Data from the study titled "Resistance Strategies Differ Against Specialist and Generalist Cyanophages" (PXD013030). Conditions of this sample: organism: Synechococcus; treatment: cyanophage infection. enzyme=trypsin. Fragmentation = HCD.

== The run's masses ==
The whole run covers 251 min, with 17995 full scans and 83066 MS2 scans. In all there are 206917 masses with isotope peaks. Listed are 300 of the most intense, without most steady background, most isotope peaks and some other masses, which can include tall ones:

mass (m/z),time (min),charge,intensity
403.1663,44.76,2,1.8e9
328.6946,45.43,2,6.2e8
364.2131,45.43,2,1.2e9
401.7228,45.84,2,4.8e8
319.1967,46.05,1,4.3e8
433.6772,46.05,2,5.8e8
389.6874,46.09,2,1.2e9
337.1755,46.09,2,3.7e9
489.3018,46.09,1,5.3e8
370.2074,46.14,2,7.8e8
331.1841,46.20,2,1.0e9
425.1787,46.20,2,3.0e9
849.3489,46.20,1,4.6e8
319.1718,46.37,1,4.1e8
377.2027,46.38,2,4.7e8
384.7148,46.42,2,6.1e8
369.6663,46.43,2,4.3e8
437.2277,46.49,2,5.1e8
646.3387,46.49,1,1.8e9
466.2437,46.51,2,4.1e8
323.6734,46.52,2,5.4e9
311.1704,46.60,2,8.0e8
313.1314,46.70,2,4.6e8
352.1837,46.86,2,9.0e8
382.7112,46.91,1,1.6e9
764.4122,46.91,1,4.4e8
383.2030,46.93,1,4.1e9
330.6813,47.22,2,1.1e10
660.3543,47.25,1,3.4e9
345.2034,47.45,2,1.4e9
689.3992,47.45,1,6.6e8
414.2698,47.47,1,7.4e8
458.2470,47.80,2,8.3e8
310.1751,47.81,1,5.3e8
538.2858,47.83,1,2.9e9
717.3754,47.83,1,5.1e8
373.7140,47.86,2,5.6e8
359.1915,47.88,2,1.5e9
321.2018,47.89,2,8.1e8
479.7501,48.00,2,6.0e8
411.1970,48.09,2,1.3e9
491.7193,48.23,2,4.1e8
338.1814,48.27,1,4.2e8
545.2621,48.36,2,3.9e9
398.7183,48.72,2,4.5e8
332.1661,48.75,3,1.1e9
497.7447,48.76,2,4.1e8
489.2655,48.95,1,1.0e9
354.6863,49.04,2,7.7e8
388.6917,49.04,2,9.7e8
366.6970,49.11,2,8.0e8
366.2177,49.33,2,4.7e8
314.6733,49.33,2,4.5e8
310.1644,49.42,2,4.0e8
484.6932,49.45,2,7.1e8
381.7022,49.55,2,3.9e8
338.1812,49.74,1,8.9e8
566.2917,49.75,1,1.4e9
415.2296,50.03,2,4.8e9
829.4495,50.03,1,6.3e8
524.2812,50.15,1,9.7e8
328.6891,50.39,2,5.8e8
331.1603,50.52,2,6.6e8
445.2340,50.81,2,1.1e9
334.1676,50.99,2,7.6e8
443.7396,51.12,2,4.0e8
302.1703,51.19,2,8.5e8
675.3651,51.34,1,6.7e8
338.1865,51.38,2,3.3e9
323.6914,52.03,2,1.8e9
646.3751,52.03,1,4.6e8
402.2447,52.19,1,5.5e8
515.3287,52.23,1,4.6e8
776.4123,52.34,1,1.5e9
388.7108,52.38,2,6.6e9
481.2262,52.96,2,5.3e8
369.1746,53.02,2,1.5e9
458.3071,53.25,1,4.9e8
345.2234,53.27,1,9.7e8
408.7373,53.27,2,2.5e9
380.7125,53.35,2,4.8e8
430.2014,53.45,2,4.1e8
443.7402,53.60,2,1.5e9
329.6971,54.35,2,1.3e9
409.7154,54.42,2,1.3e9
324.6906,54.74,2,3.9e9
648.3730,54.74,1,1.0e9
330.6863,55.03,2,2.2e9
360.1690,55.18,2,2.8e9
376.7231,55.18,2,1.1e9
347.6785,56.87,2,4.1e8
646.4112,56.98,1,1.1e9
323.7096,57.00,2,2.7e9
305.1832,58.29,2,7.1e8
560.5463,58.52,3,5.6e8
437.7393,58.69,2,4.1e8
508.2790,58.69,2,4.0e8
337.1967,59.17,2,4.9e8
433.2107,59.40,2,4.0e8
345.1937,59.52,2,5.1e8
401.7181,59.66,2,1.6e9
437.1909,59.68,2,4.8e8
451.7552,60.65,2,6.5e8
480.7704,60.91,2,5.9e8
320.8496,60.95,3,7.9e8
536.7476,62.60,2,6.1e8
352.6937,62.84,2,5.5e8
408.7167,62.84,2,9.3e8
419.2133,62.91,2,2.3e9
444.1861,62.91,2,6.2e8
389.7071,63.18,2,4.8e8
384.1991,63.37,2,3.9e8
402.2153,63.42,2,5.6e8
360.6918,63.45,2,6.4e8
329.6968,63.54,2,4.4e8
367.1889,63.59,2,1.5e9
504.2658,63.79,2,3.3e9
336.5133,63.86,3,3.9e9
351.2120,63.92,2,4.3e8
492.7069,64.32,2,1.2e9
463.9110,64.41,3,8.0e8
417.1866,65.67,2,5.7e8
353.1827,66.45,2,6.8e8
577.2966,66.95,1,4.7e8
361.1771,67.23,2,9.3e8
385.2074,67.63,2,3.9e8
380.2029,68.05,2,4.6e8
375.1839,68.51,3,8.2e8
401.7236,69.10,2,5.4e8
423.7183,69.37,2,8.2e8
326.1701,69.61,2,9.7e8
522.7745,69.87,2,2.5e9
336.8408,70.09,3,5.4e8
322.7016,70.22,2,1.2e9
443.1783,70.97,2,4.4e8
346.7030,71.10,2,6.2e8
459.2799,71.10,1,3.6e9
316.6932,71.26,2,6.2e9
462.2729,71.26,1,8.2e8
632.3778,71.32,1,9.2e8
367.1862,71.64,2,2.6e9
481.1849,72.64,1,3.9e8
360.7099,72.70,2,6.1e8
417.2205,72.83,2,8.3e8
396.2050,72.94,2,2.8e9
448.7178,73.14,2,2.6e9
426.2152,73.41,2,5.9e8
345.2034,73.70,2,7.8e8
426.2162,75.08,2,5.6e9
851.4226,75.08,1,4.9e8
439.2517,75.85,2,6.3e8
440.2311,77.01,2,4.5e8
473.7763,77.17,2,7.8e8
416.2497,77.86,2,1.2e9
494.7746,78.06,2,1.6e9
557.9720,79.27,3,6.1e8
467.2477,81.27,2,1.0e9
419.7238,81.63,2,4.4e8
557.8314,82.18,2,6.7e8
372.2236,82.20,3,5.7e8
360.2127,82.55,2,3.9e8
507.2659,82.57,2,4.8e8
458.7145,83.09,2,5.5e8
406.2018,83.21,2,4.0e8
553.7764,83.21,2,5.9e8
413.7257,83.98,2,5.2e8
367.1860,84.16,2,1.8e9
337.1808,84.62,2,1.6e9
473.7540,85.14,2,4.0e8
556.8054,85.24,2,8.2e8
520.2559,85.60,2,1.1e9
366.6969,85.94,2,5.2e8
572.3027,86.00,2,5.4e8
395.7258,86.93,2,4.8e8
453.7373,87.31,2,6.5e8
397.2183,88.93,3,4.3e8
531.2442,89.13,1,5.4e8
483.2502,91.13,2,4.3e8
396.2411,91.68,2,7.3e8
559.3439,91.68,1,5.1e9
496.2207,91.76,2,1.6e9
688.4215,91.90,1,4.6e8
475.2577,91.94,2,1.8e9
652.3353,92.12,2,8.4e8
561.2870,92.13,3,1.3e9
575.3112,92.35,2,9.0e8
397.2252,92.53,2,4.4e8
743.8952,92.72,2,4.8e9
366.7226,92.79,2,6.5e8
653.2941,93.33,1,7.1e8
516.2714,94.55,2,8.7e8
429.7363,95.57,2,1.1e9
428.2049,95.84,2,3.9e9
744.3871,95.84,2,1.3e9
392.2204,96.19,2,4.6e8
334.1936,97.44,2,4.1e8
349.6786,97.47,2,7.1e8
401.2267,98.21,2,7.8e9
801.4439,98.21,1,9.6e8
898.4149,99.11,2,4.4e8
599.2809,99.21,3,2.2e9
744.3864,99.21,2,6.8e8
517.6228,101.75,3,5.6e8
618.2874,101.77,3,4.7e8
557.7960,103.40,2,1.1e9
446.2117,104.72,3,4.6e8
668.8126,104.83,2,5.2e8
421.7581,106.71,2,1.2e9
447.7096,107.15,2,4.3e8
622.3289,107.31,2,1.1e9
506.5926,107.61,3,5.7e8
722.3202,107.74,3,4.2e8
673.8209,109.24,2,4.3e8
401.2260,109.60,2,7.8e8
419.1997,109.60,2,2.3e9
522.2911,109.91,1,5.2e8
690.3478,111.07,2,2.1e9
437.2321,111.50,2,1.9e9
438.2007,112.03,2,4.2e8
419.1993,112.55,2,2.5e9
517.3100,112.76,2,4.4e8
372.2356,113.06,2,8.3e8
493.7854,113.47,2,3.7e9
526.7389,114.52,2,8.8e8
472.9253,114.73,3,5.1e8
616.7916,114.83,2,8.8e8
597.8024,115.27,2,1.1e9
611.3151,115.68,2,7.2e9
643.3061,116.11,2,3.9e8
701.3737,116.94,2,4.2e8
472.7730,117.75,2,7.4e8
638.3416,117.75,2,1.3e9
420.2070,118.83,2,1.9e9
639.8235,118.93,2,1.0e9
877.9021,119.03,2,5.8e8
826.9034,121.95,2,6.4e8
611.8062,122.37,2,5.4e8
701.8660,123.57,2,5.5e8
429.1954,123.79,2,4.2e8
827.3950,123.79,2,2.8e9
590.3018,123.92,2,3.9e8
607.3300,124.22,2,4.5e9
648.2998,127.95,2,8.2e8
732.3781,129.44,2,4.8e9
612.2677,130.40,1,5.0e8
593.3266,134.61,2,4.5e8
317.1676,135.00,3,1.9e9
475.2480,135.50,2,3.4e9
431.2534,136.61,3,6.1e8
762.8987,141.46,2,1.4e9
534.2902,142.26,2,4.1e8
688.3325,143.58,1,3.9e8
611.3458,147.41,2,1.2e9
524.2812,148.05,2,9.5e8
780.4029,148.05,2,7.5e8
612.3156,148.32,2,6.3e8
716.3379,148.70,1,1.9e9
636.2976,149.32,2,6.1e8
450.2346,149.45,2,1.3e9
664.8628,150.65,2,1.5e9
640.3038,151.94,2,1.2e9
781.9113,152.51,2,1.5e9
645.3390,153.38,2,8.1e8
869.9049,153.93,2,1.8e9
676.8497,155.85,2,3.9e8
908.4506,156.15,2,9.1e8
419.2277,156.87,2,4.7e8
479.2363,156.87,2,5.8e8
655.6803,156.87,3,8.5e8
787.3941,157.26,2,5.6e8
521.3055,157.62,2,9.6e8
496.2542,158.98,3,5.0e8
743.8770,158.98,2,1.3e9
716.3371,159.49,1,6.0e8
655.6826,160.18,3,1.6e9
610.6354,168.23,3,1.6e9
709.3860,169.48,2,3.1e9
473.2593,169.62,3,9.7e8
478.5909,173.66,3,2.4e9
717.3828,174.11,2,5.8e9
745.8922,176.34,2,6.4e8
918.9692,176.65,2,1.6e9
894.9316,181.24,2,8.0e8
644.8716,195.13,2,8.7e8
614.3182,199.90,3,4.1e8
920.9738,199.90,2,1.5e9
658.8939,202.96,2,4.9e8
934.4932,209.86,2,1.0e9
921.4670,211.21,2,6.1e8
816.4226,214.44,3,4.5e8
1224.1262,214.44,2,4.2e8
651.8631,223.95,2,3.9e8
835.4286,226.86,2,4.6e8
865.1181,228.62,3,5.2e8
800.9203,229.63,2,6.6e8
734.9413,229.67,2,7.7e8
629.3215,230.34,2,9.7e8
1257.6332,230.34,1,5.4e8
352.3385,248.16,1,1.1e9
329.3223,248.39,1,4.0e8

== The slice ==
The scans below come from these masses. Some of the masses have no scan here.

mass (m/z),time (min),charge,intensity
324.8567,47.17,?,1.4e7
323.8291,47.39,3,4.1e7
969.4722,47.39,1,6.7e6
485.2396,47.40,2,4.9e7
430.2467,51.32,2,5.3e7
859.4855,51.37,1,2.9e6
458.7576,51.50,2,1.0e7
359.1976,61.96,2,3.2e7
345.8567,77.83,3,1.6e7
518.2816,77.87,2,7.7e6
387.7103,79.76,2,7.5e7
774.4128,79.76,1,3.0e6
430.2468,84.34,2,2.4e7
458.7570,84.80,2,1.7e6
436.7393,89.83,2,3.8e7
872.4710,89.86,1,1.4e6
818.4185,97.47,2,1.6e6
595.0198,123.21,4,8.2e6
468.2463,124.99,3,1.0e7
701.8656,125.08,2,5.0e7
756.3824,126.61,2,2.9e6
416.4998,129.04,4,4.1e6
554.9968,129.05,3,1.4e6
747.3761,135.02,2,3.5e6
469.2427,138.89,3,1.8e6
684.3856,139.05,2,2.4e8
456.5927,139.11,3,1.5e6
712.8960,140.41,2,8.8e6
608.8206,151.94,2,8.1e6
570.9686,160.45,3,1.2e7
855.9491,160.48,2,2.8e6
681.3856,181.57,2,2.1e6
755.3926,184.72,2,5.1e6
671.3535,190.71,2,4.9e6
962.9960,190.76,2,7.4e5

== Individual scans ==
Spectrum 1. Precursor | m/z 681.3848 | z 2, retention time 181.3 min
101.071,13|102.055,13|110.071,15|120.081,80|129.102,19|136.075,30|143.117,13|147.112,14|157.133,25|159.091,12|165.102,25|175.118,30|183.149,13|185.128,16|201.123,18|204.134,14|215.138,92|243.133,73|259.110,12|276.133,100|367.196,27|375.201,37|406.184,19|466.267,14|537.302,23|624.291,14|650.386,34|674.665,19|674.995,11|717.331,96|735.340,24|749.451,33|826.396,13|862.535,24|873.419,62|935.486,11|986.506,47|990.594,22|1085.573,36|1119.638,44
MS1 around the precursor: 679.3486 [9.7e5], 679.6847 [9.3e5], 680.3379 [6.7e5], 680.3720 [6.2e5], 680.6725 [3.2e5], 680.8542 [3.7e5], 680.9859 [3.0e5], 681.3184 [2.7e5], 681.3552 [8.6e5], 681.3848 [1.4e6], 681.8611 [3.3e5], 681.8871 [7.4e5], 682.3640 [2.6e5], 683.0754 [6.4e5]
Putative peptide: IEEGALVIAVYGK
Conf.: confident
Peak assignments: 215.138: a2 | 243.133: b2 | 1119.638: y11 | 650.386: y6 | 749.451: y7 | 136.075: Imm-Y | 367.196: y3 | 862.535: y8 | 537.302: y5 | 990.594: y10 | 129.102: y1-H2O | 147.112: y1 | 204.134: y2 | 466.267: y4 | 102.055: Imm-E

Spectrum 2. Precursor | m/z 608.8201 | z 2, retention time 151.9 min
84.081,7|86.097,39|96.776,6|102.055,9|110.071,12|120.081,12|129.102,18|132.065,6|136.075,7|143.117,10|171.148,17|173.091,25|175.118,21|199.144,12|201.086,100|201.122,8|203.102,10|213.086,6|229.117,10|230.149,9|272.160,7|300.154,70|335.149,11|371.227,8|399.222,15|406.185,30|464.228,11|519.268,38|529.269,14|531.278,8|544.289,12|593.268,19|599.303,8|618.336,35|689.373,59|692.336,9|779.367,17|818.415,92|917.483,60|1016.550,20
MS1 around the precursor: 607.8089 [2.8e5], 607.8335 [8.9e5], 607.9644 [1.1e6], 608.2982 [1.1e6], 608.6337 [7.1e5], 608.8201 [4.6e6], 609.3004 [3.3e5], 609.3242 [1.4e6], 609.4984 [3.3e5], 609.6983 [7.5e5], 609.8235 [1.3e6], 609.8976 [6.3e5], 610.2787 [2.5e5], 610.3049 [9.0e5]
Putative peptide: AEVVEAVLAC[+57.0215]R
Conf.: confident
Peak assignments: 201.086: b2 | 818.415: y7 | 300.154: b3 | 917.483: y8 | 689.373: y6 | 86.097: Imm-L/I | 519.268: y4 | 618.336: y5 | 406.185: y3 | 173.091: a2 | 175.118: y1 | 1016.550: y9 | 171.148: int VV-CO | 399.222: b4 | 199.144: int VV | 335.149: y2 | 229.117: int EV | 102.055: Imm-E | 371.227: a4 | 201.122: int EV-CO | 599.303: b6 | 272.160: a3
Another precursor seems to contribute: TKLPDLNC[+57.0215]TSVESAMR, charge 3, m/z 607.97; its peaks: 230.149: b2 | 464.228: y4 | 593.268: y5 | 692.336: y6 | 779.367: y7

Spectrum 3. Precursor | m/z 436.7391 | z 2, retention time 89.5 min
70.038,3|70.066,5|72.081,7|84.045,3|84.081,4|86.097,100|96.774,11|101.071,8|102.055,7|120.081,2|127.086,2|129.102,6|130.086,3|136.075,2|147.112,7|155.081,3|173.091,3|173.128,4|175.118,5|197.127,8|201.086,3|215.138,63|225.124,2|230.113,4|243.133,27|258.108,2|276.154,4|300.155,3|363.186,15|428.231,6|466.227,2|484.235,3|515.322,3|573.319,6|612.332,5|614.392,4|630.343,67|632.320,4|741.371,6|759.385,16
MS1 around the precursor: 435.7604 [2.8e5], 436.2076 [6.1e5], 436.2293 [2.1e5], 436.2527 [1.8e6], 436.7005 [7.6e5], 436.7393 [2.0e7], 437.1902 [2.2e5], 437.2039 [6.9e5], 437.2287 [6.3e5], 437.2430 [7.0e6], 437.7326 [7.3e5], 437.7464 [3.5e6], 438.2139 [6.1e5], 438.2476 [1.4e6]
Putative peptide: LEGPLSEK
Conf.: confident
Peak assignments: 86.097: Imm-L/I | 630.343: y6 | 215.138: a2 | 243.133: b2 | 759.385: y7 | 363.186: y3 | 102.055: Imm-E | 147.112: y1 | 129.102: y1-H2O | 573.319: y5 | 741.371: y7-H2O | 70.066: Imm-P | 612.332: y6-H2O | 276.154: y2 | 84.081: Imm-K-NH3 | 155.081: int GP | 300.155: b3 | 84.045: Imm-E-H2O | 130.086: y1-NH3 | 127.086: int GP-CO | 225.124: b2-H2O

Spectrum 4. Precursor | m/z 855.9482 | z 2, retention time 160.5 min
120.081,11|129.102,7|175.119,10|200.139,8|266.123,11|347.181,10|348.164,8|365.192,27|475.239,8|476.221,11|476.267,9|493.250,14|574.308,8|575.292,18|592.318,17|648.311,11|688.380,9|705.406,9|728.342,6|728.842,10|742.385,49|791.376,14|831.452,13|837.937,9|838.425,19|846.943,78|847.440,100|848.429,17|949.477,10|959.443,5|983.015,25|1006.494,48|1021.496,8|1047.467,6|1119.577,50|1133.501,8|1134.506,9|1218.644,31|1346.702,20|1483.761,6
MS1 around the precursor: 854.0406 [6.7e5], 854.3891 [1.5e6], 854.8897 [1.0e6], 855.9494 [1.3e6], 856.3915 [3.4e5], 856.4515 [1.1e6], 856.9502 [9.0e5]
Putative peptide: unidentified

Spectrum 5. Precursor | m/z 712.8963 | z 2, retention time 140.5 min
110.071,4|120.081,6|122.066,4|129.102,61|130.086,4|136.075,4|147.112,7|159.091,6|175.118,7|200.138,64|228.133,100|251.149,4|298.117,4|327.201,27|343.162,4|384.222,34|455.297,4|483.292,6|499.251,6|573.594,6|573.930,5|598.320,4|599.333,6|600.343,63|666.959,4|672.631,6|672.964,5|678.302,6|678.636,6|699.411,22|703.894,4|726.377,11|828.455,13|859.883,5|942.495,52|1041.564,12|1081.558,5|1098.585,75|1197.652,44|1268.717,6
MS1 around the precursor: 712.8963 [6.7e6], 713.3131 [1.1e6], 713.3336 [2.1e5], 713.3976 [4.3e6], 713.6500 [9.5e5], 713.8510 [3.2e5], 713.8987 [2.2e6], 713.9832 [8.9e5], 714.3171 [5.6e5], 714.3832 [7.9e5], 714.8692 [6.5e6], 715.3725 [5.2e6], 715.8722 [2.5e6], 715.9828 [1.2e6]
Putative peptide: [+57.0215]-VAVGVNEVPSGLAR
Conf.: leaning
Peak assignments: 228.133: b2 | 1098.585: y11 | 200.138: a2 | 600.343: y6 | 129.102: a1 | 942.495: y9 | 1197.652: y12 | 384.222: b4 | 327.201: b3 | 699.411: y7 | 828.455: y8 | 1041.564: y10 | 726.377: b7 | 175.118: y1 | 483.292: b5 | 599.333: y12^2 | 1081.558: y11-NH3 | 343.162: int VNE | 455.297: a5 | 703.894: p-H2O^2

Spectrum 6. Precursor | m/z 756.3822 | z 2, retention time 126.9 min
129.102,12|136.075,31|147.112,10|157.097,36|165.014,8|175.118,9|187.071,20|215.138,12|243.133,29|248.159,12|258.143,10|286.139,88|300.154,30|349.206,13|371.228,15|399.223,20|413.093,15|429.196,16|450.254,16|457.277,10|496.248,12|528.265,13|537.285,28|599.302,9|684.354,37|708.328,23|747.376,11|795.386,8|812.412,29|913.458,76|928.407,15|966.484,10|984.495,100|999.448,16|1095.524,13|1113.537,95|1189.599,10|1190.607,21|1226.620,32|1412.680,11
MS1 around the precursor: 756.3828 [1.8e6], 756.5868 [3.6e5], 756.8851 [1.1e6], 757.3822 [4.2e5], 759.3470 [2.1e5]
Putative peptide: VGELEATQFSTTTK
Conf.: confident
Peak assignments: 984.495: y9 | 1113.537: y10 | 286.139: b3 | 913.458: y8 | 684.354: y6 | 157.097: b2 | 1226.620: y11 | 300.154: int GEL | 812.412: y7 | 243.133: int EL | 537.285: y5 | 399.223: b4 | 187.071: int GE | 429.196: int GELE | 450.254: y4 | 371.228: a4 | 349.206: y3 | 528.265: b5 | 1095.524: y10-H2O | 215.138: int EL-CO | 129.102: a2 | 248.159: y2 | 1412.680: y13 | 747.376: p-H2O^2 | 147.112: y1 | 258.143: a3 | 966.484: y9-H2O | 599.302: b6 | 795.386: y7-NH3

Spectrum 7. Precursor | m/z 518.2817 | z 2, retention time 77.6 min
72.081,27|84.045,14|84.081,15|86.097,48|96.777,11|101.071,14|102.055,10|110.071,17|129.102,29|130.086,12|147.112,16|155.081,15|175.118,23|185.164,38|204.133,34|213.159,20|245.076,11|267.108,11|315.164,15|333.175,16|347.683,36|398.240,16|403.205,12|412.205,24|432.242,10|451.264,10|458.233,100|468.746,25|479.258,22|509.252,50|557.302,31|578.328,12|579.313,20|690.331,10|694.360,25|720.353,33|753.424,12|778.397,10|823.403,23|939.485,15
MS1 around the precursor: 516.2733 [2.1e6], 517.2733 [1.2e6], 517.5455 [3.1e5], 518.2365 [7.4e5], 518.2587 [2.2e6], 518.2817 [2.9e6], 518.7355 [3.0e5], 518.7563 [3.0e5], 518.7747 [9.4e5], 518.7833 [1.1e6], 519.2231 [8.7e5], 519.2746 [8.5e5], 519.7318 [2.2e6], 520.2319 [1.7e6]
Putative peptide: VLEHVPGER
Conf.: confident
Peak assignments: 458.233: y4 | 86.097: Imm-L/I | 185.164: a2 | 347.683: y6^2 | 557.302: y5 | 72.081: Imm-V | 468.746: y8^2 | 694.360: y6 | 412.205: y7^2 | 823.403: y7 | 175.118: y1 | 479.258: b4 | 213.159: b2 | 110.071: Imm-H | 155.081: int PG | 84.045: Imm-E-H2O | 578.328: b5 | 267.108: int EH | 451.264: a4 | 102.055: Imm-E

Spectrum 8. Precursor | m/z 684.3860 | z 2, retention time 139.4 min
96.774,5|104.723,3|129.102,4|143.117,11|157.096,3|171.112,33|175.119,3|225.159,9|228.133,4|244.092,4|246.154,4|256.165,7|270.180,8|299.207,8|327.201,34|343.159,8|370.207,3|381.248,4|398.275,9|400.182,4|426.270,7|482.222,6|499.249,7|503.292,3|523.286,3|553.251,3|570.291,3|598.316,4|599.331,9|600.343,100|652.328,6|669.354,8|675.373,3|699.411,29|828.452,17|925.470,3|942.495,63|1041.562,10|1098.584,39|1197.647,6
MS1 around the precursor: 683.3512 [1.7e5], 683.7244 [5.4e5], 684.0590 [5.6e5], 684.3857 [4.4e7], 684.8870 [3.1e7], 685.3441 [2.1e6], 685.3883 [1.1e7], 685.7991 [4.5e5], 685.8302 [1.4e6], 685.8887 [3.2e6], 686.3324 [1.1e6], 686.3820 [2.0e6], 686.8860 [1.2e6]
Putative peptide: VAVGVNEVPSGLAR
Conf.: confident
Peak assignments: 600.343: y6 | 942.495: y9 | 1098.584: y11 | 327.201: b4 | 171.112: b2 | 699.411: y7 | 828.452: y8 | 143.117: a2 | 1041.562: y10 | 398.275: a5 | 599.331: y12^2 | 299.207: a4 | 669.354: b7 | 270.180: b3 | 343.159: int VNE | 426.270: b5 | 256.165: int VGV | 1197.647: y12 | 652.328: b7-NH3 | 400.182: int GVNE | 246.154: y2 | 244.092: int NE | 228.133: int AVG | 129.102: int VG-CO | 175.119: y1 | 523.286: b6-NH3 | 370.207: int VGVN | 503.292: y5 | 675.373: p-H2O^2 | 157.096: int VG | 925.470: y9-NH3

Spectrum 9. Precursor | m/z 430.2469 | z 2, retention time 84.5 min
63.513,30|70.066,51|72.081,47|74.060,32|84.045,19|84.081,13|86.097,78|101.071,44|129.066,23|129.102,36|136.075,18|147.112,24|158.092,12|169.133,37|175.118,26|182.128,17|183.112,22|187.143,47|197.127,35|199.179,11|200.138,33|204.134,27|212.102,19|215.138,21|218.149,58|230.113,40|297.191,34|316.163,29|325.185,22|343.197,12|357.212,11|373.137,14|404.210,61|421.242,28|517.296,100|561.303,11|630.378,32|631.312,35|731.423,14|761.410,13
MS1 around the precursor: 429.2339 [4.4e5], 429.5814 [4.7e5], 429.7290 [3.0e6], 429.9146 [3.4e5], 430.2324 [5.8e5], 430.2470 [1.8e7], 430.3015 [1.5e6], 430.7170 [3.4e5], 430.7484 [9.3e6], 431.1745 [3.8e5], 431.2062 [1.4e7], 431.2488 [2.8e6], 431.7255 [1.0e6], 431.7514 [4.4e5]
Putative peptide: GATLIGEAK
Conf.: confident
Peak assignments: 517.296: y5 | 86.097: Imm-L/I | 404.210: y4 | 218.149: y2 | 187.143: int TL-CO | 101.071: a2 | 230.113: b3 | 129.102: y1-H2O | 197.127: int TL-H2O | 200.138: y2-H2O | 74.060: Imm-T | 630.378: y6 | 421.242: p-H2O^2 | 147.112: y1 | 129.066: b2 | 325.185: b4-H2O | 215.138: int TL | 212.102: b3-H2O | 84.045: Imm-E-H2O | 731.423: y7 | 84.081: Imm-K-NH3 | 343.197: b4 | 357.212: y7-H2O^2

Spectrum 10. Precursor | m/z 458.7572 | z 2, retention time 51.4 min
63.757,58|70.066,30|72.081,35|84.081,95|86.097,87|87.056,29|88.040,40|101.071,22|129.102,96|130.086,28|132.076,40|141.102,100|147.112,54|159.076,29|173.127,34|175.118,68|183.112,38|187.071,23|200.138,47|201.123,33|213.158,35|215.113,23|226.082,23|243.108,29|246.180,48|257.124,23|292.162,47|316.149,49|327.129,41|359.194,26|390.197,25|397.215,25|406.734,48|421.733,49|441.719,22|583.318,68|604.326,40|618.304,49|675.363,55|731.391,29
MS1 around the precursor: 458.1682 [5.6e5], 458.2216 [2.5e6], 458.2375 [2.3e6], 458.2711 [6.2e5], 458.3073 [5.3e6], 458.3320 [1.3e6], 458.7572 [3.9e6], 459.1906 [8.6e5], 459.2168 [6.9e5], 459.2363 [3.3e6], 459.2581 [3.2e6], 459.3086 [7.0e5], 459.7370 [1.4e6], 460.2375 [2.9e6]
Putative peptide: K[+57.0215]LIDQDK
Conf.: tentative
Could also be: [+57.0215]-KLIDQDK (doubtful)
The fragments leave the site open.
Peak assignments under the best match: 129.102: y1-H2O | 84.081: Imm-K-NH3 | 86.097: Imm-L/I | 147.112: y1 | 618.304: y5 | 88.040: Imm-D | 731.391: y6 | 130.086: y1-NH3 | 390.197: y3 | 101.071: Imm-Q

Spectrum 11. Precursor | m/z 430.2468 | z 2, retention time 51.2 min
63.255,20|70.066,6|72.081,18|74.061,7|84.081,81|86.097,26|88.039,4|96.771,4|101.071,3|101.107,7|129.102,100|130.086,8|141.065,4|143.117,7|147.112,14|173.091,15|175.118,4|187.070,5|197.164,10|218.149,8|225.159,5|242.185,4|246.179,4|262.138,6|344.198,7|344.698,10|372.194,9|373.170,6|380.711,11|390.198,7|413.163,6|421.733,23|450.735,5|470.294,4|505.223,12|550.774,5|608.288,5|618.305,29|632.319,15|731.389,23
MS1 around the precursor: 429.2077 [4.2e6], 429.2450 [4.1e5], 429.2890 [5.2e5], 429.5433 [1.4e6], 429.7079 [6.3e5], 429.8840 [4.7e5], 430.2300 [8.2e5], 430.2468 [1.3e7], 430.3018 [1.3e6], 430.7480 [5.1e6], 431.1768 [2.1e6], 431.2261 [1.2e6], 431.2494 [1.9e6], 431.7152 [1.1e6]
Putative peptide: KLIDQDK
Conf.: confident
Peak assignments: 129.102: y1-H2O | 84.081: Imm-K-NH3 | 618.305: y5 | 86.097: Imm-L/I | 731.389: y6 | 421.733: p-NH3^2 | 147.112: y1 | 505.223: y4 | 130.086: y1-NH3 | 101.107: a1 | 390.198: y3 | 262.138: y2 | 373.170: y3-NH3 | 225.159: b2-NH3 | 242.185: b2 | 470.294: b4 | 88.039: Imm-D | 101.071: Imm-Q

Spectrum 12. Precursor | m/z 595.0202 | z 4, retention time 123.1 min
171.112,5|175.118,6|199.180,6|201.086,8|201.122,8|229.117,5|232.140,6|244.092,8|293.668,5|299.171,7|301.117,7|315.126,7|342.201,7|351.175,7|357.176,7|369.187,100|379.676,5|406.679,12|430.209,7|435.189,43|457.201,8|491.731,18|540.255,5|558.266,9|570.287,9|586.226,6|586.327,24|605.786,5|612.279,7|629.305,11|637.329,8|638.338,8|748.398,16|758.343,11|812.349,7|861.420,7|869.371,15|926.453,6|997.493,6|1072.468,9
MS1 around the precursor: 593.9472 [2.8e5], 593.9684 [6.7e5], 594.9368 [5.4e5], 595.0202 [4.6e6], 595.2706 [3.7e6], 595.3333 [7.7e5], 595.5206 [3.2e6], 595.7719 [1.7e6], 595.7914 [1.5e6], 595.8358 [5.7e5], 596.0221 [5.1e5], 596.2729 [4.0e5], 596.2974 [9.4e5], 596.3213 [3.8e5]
Putative peptide: no confident match

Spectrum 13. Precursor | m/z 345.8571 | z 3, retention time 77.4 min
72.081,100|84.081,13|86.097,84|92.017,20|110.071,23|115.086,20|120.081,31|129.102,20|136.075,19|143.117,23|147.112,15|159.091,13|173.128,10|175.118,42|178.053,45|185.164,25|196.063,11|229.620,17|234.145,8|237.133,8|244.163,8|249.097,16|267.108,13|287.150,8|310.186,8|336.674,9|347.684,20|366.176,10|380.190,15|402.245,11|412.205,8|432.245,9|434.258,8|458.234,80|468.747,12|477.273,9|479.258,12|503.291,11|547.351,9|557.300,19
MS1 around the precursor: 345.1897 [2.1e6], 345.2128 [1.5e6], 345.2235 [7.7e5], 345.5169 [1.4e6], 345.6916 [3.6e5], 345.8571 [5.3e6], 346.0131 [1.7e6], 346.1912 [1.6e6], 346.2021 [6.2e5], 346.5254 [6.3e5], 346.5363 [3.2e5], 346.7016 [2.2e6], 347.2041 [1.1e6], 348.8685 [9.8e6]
The same neutral mass as scan 7, in a different charge state and at about the same time. Shared peaks include that scan's b4, y1, y4, y5, y6^2, y7^2 and y8^2.
Putative peptide: VLEHVPGER
Conf.: confident
Peak assignments: 72.081: Imm-V | 86.097: Imm-L/I | 458.234: y4 | 175.118: y1 | 185.164: a2 | 110.071: Imm-H | 347.684: y6^2 | 557.300: y5 | 229.620: y4^2 | 249.097: int EH-H2O | 380.190: int LEH | 267.108: int EH | 479.258: b4 | 468.747: y8^2 | 366.176: int EHV | 412.205: y7^2 | 237.133: int HV

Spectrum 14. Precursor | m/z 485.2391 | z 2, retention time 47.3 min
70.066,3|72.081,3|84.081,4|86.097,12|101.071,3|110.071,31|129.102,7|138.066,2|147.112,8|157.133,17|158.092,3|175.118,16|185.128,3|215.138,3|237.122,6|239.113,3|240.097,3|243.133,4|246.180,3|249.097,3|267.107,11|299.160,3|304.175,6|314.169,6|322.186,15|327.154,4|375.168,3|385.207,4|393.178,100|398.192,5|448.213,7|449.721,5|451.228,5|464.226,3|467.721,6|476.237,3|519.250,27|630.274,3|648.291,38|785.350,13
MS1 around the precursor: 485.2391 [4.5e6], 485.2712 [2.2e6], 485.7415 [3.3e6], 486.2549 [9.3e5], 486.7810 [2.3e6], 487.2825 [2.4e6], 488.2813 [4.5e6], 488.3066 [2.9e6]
Putative peptide: AIHEAASDR
Conf.: confident
Peak assignments: 393.178: y7^2 | 648.291: y6 | 110.071: Imm-H | 519.250: y5 | 157.133: a2 | 175.118: y1 | 322.186: b3 | 785.350: y7 | 86.097: Imm-L/I | 267.107: int HE | 448.213: y4 | 304.175: b3-H2O | 449.721: y8^2 | 451.228: b4 | 185.128: b2 | 239.113: int HE-CO | 476.237: p-H2O^2 | 158.092: y1-NH3 | 249.097: int HE-H2O

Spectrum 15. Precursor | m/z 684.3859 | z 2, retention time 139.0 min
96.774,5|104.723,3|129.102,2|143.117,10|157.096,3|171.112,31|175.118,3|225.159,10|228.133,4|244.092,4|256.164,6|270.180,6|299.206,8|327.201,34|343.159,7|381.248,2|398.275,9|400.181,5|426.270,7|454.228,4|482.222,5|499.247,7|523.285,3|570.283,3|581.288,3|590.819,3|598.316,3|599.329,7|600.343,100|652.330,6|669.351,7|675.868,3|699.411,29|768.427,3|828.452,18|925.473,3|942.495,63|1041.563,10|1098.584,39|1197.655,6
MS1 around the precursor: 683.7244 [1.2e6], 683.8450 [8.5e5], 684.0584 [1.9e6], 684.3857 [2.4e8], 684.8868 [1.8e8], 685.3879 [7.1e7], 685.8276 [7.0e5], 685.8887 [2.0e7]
Same precursor as scan 8 and at about the same time. The peaks in common include that scan's y6, y7, y8, y9, y10, y11, y12 and y12^2.
Putative peptide: VAVGVNEVPSGLAR
Conf.: confident
Peak assignments: 600.343: y6 | 942.495: y9 | 1098.584: y11 | 327.201: b4 | 171.112: b2 | 699.411: y7 | 828.452: y8 | 143.117: a2 | 1041.563: y10 | 398.275: a5 | 299.206: a4 | 343.159: int VNE | 426.270: b5 | 669.351: b7 | 599.329: y12^2 | 1197.655: y12 | 256.164: int VGV | 652.330: b7-NH3 | 270.180: b3 | 400.181: int GVNE | 228.133: int AVG | 244.092: int NE | 157.096: int VG | 523.285: b6-NH3 | 175.118: y1 | 590.819: y12-NH3^2 | 768.427: b8 | 925.473: y9-NH3 | 675.868: p-NH3^2 | 129.102: int VG-CO

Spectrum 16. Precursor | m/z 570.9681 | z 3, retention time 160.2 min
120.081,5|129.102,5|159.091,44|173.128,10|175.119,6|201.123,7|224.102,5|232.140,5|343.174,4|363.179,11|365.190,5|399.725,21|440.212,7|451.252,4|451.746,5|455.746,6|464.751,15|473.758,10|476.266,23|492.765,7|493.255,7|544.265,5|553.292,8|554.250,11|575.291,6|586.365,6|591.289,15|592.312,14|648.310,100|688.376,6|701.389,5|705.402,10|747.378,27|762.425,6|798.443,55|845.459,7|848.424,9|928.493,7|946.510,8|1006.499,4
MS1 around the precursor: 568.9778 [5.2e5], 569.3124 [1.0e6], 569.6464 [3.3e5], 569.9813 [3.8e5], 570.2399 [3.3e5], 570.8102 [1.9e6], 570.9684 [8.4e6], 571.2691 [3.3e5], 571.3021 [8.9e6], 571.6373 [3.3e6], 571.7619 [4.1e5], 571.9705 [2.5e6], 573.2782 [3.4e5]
Putative peptide: no reliable match

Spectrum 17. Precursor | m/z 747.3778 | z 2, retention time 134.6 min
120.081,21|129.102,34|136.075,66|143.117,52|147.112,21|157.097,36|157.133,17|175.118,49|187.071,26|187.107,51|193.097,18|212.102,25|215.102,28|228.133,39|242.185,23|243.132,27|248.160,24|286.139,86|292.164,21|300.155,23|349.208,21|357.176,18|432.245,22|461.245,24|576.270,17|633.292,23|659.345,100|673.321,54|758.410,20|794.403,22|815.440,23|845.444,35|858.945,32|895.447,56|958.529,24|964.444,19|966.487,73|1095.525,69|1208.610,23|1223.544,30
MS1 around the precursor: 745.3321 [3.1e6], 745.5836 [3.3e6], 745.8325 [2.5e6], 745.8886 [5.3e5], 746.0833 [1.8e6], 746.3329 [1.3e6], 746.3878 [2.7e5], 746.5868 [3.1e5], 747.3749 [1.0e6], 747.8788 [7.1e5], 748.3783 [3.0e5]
Compared with scan 6, the neutral mass is about 18.01 Da lighter. The peaks in common include scan 6's b2, b3, y1, y2 and y3. Moved by the same mass: scan 6's y4 to 432.245, y7 to 794.403, y8 to 895.447, y9 to 966.487, y10 to 1095.525.
Putative peptide: VGELEATQFST[-18.0106]TTK
Conf.: leaning
Could also be: VGELEATQFS[-18.0106]TTTK (doubtful); VGELEATQFSTT[-18.0106]TK (doubtful)
The fragments leave the site open.
Peak assignments under the best match: 286.139: b3 | 966.487: y9 | 1095.525: y10 | 895.447: y8 | 157.097: b2 | 129.102: a2 | 248.160: y2 | 1208.610: y11 | 300.155: int GEL | 432.245: y4 | 794.403: y7 | 120.081: Imm-F | 147.112: y1 | 349.208: y3

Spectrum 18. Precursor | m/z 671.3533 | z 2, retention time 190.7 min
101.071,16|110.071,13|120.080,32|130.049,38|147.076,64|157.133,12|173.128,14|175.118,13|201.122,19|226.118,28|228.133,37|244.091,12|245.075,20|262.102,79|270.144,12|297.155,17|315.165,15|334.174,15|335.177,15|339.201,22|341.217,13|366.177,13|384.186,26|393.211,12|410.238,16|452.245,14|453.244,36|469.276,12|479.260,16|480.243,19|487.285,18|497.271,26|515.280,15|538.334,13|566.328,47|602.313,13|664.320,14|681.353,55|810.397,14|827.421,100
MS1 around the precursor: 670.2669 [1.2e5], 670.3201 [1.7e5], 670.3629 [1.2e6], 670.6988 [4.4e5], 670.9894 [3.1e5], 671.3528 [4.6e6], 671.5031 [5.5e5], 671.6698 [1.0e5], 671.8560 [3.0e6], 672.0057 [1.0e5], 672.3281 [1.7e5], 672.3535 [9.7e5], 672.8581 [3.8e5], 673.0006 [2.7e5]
Putative peptide: GGLSSLPQLNIDQ
Conf.: confident
Peak assignments: 827.421: y7 | 262.102: y2 | 147.076: y1 | 681.353: int PQLNID | 566.328: int PQLNI | 130.049: y1-NH3 | 228.133: b3 | 453.244: int PQLN | 226.118: int PQ | 497.271: b6-H2O | 384.186: b5-H2O | 339.201: int LPQ | 245.075: y2-NH3 | 201.122: int LS | 487.285: a6 | 297.155: b4-H2O | 101.071: Imm-Q | 315.165: b4 | 515.280: b6 | 173.128: int LS-CO | 810.397: y7-NH3 | 602.313: y5 | 341.217: int LNI | 469.276: int QLNI | 244.091: y2-H2O

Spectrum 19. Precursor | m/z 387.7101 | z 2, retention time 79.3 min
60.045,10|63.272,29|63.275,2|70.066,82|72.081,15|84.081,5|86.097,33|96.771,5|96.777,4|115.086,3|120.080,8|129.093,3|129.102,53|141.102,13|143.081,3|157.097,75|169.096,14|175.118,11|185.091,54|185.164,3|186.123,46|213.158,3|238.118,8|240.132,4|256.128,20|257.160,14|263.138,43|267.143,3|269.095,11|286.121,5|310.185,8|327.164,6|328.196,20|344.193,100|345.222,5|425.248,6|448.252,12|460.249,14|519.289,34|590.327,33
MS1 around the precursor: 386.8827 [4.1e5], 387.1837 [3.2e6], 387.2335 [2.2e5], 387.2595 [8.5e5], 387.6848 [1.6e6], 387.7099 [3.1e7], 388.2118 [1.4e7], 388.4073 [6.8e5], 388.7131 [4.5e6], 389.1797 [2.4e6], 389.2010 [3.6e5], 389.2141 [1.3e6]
Putative peptide: SPAAGKPF
Conf.: confident
Peak assignments: 344.193: y7^2 | 70.066: Imm-P | 157.097: a2 | 185.091: b2 | 186.123: int GK | 263.138: y2 | 519.289: y5 | 590.327: y6 | 328.196: int AAGK | 256.128: b3 | 257.160: int AGK | 169.096: int PA | 141.102: int PA-CO | 448.252: y4 | 60.045: a1 | 238.118: b3-H2O | 120.080: Imm-F | 327.164: b4 | 425.248: int PAAGK | 84.081: Imm-K-NH3 | 240.132: int PAA | 143.081: int AA | 115.086: int AA-CO

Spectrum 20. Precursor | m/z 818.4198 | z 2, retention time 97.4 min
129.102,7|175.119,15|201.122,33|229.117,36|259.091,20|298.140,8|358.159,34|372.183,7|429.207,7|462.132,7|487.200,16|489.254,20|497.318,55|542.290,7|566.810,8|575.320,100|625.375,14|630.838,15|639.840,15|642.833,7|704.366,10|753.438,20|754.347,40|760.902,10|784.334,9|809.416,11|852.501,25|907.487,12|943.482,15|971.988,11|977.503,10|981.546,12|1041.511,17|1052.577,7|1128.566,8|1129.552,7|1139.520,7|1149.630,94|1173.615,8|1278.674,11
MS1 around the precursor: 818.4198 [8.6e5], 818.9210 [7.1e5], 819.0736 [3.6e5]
Putative peptide: DLEEPAEVQQPPKR
Conf.: confident
Peak assignments: 575.320: y10^2 | 1149.630: y10 | 497.318: y4 | 229.117: b2 | 358.159: b3 | 201.122: a2 | 852.501: y7 | 753.438: y6 | 259.091: int EE | 487.200: b4 | 175.119: y1 | 630.838: y11-H2O^2 | 639.840: y11^2 | 625.375: y5 | 981.546: y8 | 809.416: p-H2O^2 | 1278.674: y11 | 760.902: y13^2 | 704.366: y12^2 | 784.334: b7 | 298.140: int EPA | 566.810: y10-NH3^2 | 1052.577: y9 | 1139.520: b10

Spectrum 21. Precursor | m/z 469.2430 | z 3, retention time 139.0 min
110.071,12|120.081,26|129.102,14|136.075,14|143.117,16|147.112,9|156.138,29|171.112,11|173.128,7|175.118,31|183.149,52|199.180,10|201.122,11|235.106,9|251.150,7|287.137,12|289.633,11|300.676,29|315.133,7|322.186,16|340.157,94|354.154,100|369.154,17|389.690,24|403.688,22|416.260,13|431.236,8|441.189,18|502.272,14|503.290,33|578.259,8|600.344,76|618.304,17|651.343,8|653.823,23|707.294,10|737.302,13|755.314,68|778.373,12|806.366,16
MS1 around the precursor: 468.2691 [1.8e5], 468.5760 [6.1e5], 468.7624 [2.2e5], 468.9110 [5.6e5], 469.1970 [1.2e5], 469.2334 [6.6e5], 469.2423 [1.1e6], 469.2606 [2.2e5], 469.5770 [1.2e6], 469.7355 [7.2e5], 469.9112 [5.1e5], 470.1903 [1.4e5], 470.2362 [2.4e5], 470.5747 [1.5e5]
Putative peptide: VAVGVNEVPSGLAR with a potassium ion in place of a proton (+37.956 Da); the site is not settled
Conf.: tentative
Peak assignments: 600.344: y6 | 503.290: y5 | 175.118: y1 | 300.676: y6^2 | 653.823: y13^2 | 618.304: y12^2 | 143.117: a2 | 416.260: y4 | 171.112: b2

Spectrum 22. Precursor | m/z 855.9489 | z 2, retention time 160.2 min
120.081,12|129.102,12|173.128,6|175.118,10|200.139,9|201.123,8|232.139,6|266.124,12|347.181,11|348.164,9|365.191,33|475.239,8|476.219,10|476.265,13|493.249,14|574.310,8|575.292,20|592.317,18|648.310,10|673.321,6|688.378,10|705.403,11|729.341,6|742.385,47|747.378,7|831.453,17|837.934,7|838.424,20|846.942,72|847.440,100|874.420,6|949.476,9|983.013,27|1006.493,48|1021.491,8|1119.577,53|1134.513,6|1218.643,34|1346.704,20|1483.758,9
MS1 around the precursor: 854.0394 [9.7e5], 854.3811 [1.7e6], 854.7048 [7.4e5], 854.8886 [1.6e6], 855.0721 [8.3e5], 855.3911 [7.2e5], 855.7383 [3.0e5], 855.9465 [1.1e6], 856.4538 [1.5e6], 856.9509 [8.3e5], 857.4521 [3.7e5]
Putative peptide: no confident match

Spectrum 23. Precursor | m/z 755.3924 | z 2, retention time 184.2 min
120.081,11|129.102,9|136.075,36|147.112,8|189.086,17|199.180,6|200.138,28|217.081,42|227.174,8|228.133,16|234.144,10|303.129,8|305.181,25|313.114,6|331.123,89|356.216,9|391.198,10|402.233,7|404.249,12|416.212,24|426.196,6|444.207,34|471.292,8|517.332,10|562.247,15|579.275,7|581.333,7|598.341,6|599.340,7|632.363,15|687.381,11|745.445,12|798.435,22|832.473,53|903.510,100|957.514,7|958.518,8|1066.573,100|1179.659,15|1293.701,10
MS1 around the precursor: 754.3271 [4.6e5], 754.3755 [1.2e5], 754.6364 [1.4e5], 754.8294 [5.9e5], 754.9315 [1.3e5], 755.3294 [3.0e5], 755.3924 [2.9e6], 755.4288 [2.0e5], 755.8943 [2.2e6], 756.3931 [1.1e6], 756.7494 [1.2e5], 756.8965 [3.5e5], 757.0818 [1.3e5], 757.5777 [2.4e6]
Putative peptide: SENLYASIDLVASK
Conf.: confident
Peak assignments: 903.510: y9 | 1066.573: y10 | 331.123: b3 | 832.473: y8 | 217.081: b2 | 136.075: Imm-Y | 444.207: b4 | 200.138: int NL-CO | 305.181: y3 | 416.212: a4 | 189.086: a2 | 228.133: int NL | 632.363: y6 | 1179.659: y11 | 404.249: y4 | 745.445: y7 | 1293.701: y12 | 234.144: y2 | 391.198: int NLY | 517.332: y5 | 129.102: y1-H2O | 303.129: a3 | 147.112: y1 | 426.196: b4-H2O | 313.114: b3-H2O

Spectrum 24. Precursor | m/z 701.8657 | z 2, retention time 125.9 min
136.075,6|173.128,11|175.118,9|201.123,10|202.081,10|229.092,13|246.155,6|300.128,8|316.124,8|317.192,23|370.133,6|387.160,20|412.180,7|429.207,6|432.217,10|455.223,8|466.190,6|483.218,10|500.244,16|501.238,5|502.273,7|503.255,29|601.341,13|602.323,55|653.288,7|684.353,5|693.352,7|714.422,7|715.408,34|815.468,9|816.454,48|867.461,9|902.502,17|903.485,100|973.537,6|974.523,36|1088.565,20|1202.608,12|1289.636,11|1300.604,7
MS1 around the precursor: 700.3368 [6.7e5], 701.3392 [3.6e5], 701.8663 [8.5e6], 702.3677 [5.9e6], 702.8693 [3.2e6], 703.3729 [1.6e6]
Putative peptide: ISNNASTIVAS[+27.9949]AAR
Conf.: fairly confident
Peak assignments: 903.485: y9 | 602.323: y6 | 816.454: y8 | 974.523: y10 | 715.408: y7 | 503.255: y5 | 317.192: y3 | 1088.565: y11 | 387.160: int SNNA | 500.244: b5 | 229.092: int NN | 1202.608: y12 | 1289.636: y13 | 173.128: a2 | 483.218: b5-NH3 | 432.217: y4 | 201.123: b2 | 202.081: int SN | 175.118: y1 | 300.128: int NNA | 316.124: int SNN | 412.180: b4-NH3 | 693.352: p-NH3^2 | 429.207: b4 | 246.155: y2

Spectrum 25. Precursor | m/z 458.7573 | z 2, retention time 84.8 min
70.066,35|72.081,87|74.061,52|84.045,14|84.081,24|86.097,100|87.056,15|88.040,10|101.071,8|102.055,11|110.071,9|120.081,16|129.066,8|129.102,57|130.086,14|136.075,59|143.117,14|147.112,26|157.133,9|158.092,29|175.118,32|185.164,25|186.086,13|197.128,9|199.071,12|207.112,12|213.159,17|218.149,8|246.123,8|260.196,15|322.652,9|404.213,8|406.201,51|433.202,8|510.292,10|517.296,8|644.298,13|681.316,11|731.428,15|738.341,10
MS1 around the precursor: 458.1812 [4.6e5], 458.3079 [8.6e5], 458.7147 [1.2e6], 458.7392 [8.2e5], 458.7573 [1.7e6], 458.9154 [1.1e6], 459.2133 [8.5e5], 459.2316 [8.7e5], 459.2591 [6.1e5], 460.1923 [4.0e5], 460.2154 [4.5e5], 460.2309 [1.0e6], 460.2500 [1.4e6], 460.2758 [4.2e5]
Compared with scan 9, this peptide measures about 57.02 Da heavier. The peaks in common include that scan's y1, y2, y4, y5 and y7. Shifted by that mass: that scan's b2 to 186.086.
Putative peptide: [+57.0215]-GATLIGEAK
Conf.: leaning
Peak assignments: 86.097: Imm-L/I | 129.102: y1-H2O | 74.061: Imm-T | 158.092: a2 | 147.112: y1 | 84.081: Imm-K-NH3 | 87.056: a1 | 731.428: y7 | 130.086: y1-NH3 | 84.045: Imm-E-H2O | 186.086: b2 | 102.055: Imm-E | 517.296: y5 | 218.149: y2 | 404.213: y4

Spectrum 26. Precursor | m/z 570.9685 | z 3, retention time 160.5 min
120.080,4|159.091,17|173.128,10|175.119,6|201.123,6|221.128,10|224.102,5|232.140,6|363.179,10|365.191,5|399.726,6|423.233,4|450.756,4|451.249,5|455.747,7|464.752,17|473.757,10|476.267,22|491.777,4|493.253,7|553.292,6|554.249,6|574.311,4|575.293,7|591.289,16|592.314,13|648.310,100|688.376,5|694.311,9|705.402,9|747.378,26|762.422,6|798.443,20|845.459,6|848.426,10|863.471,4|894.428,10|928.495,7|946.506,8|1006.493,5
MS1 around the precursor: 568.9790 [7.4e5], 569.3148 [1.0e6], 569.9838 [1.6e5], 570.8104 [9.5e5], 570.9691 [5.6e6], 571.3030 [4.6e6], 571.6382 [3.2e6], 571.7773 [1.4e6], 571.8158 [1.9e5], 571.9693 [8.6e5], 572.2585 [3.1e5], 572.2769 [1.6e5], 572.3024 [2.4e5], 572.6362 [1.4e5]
Putative peptide: unidentified

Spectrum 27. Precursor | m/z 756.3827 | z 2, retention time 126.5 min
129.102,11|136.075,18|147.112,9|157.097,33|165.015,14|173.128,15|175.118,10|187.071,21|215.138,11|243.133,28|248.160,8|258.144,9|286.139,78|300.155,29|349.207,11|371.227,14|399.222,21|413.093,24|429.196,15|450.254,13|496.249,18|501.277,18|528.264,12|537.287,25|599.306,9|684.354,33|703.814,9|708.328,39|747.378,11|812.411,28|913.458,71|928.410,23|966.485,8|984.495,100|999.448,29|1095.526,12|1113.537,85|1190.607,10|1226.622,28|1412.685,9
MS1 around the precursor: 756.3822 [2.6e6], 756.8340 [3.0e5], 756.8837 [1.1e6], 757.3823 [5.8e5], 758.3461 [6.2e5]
The same precursor as scan 6 and at about the same time. The peaks in common include that scan's y5, y6, y7, y8, y9, y10, y11 and y13.
Putative peptide: VGELEATQFSTTTK
Conf.: confident
Peak assignments: 984.495: y9 | 1113.537: y10 | 286.139: b3 | 913.458: y8 | 157.097: b2 | 684.354: y6 | 300.155: int GEL | 1226.622: y11 | 243.133: int EL | 812.411: y7 | 537.287: y5 | 187.071: int GE | 399.222: b4 | 429.196: int GELE | 371.227: a4 | 450.254: y4 | 528.264: b5 | 1095.526: y10-H2O | 215.138: int EL-CO | 747.378: p-H2O^2 | 129.102: a2 | 349.207: y3 | 599.306: b6 | 147.112: y1 | 258.144: a3 | 1412.685: y13 | 248.160: y2 | 966.485: y9-H2O

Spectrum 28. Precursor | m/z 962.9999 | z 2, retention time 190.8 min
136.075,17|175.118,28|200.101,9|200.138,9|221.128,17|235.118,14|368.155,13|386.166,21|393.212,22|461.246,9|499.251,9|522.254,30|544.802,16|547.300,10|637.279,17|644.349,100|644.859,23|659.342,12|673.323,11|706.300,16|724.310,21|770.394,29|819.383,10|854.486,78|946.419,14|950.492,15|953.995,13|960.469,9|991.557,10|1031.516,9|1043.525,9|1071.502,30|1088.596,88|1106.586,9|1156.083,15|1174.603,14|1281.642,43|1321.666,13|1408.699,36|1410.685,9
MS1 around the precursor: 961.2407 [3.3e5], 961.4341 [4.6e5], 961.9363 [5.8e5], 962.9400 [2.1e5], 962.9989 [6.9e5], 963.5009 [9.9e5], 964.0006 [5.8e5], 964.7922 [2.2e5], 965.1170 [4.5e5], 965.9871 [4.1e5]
Putative peptide: [-17.0265]-QPLAEDSLPHPLPPAGFR
Conf.: confident
Peak assignments: 644.349: y6 | 1088.596: y10 | 854.486: y8 | 1281.642: b12 | 1071.502: b10 | 522.254: b5 | 175.118: y1 | 644.859: y12^2 | 393.212: b4 | 724.310: b7 | 637.279: b6 | 706.300: b7-H2O | 544.802: y10^2 | 235.118: int PH | 953.995: p-H2O^2 | 819.383: b8-H2O | 547.300: y5

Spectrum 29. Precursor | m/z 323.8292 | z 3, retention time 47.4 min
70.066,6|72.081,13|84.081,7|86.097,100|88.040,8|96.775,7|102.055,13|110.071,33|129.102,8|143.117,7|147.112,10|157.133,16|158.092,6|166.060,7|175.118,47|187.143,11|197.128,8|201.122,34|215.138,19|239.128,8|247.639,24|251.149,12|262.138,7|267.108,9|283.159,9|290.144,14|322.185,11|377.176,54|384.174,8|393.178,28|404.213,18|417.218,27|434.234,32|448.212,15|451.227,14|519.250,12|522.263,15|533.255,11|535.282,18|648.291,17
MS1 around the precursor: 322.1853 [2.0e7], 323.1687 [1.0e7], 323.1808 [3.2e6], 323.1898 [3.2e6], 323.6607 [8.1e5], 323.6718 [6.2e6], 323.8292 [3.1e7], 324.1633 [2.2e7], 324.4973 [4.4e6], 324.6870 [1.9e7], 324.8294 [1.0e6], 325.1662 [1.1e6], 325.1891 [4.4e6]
The same neutral mass as scan 14, in a different charge state and at about the same time. Shared peaks include that scan's b3, b4, y1, y4, y5, y6 and y7^2.
Putative peptide: AIHEAASDR
Conf.: confident
Peak assignments: 86.097: Imm-L/I | 377.176: y3 | 175.118: y1 | 110.071: Imm-H | 393.178: y7^2 | 648.291: y6 | 157.133: a2 | 522.263: b5 | 448.212: y4 | 451.227: b4 | 290.144: y2 | 102.055: Imm-E | 519.250: y5 | 251.149: int IH | 322.185: b3 | 267.108: int HE | 88.040: Imm-D | 384.174: y7-H2O^2 | 158.092: y1-NH3

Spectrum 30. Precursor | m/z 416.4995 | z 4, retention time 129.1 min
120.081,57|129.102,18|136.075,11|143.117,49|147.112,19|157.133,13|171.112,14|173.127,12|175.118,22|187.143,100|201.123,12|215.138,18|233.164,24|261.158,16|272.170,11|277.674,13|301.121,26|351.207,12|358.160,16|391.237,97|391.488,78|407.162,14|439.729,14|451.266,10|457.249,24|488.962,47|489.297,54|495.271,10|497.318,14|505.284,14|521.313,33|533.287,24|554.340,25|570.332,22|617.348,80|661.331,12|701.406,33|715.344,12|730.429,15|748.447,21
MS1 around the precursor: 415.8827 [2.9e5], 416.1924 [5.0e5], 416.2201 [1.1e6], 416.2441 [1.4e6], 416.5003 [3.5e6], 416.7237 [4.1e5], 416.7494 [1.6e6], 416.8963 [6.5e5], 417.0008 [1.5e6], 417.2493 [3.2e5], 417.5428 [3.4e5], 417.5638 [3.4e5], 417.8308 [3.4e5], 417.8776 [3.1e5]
Putative peptide: TPLRPGGGIIFGPKPR
Conf.: confident
Peak assignments: 391.237: y15^4 | 391.488: y15^4+i | 120.081: Imm-F | 489.297: y14^3+i | 488.962: y14^3 | 701.406: y6 | 521.313: y10^2 | 554.340: y5 | 175.118: y1 | 171.112: a2 | 497.318: y4 | 277.674: y5^2 | 351.207: y6^2 | 272.170: y2 | 451.266: y13^3

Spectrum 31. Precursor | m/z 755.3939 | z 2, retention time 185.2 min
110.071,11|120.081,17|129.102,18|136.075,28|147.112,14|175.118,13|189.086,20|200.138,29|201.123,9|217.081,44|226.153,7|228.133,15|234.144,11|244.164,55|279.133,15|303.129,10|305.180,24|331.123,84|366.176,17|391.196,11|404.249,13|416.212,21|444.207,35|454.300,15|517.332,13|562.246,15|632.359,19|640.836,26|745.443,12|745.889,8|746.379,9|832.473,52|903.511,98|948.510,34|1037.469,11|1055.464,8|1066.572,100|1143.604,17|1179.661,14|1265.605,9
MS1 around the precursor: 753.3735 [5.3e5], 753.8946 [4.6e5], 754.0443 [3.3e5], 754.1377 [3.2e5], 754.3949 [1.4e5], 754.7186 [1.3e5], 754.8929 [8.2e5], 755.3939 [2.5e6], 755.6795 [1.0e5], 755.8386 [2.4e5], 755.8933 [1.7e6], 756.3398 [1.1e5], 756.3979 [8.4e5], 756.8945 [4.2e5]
Same precursor as scan 23. Shared peaks include scan 23's y4, y5, y6, y7, y8, y9, y10 and y11.
Putative peptide: SENLYASIDLVASK
Conf.: confident
Peak assignments: 1066.572: y10 | 903.511: y9 | 331.123: b3 | 832.473: y8 | 217.081: b2 | 444.207: b4 | 200.138: int NL-CO | 136.075: Imm-Y | 305.180: y3 | 416.212: a4 | 189.086: a2 | 632.359: y6 | 129.102: y1-H2O | 228.133: int NL | 1179.661: y11 | 147.112: y1 | 517.332: y5 | 404.249: y4 | 745.443: y7 | 391.196: int NLY | 234.144: y2 | 303.129: a3 | 201.123: int SI | 746.379: p-H2O^2

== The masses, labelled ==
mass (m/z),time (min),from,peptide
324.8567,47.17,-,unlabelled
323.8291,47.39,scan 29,AIHEAASDR
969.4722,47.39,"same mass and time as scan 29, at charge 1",AIHEAASDR
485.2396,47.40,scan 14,AIHEAASDR
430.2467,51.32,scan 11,KLIDQDK
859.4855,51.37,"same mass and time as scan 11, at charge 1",KLIDQDK
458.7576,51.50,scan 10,K[+57.0215]LIDQDK (only a guess)
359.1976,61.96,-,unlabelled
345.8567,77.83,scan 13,VLEHVPGER
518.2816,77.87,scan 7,VLEHVPGER
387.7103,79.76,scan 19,SPAAGKPF
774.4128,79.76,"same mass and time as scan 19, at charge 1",SPAAGKPF
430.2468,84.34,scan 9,GATLIGEAK
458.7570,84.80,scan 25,[+57.0215]-GATLIGEAK (uncertain)
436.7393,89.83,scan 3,LEGPLSEK
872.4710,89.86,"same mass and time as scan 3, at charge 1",LEGPLSEK
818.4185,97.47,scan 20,DLEEPAEVQQPPKR
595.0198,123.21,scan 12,unlabelled
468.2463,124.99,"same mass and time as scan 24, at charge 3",ISNNASTIVAS[+27.9949]AAR
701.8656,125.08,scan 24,ISNNASTIVAS[+27.9949]AAR
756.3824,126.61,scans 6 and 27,VGELEATQFSTTTK
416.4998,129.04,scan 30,TPLRPGGGIIFGPKPR
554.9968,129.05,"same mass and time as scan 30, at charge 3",TPLRPGGGIIFGPKPR
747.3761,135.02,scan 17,VGELEATQFST[-18.0106]TTK (site uncertain)
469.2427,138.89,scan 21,"VAVGVNEVPSGLAR plus a potassium ion in place of a proton (+37.956 Da), site not determined (only a guess)"
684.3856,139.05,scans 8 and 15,VAVGVNEVPSGLAR
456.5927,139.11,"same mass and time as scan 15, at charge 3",VAVGVNEVPSGLAR
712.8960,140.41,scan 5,[+57.0215]-VAVGVNEVPSGLAR (uncertain)
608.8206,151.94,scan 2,AEVVEAVLAC[+57.0215]R
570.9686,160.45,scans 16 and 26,unlabelled
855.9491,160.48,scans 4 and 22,unlabelled
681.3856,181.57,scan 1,IEEGALVIAVYGK
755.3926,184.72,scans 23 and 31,SENLYASIDLVASK
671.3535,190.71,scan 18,GGLSSLPQLNIDQ
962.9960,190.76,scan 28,[-17.0265]-QPLAEDSLPHPLPPAGFR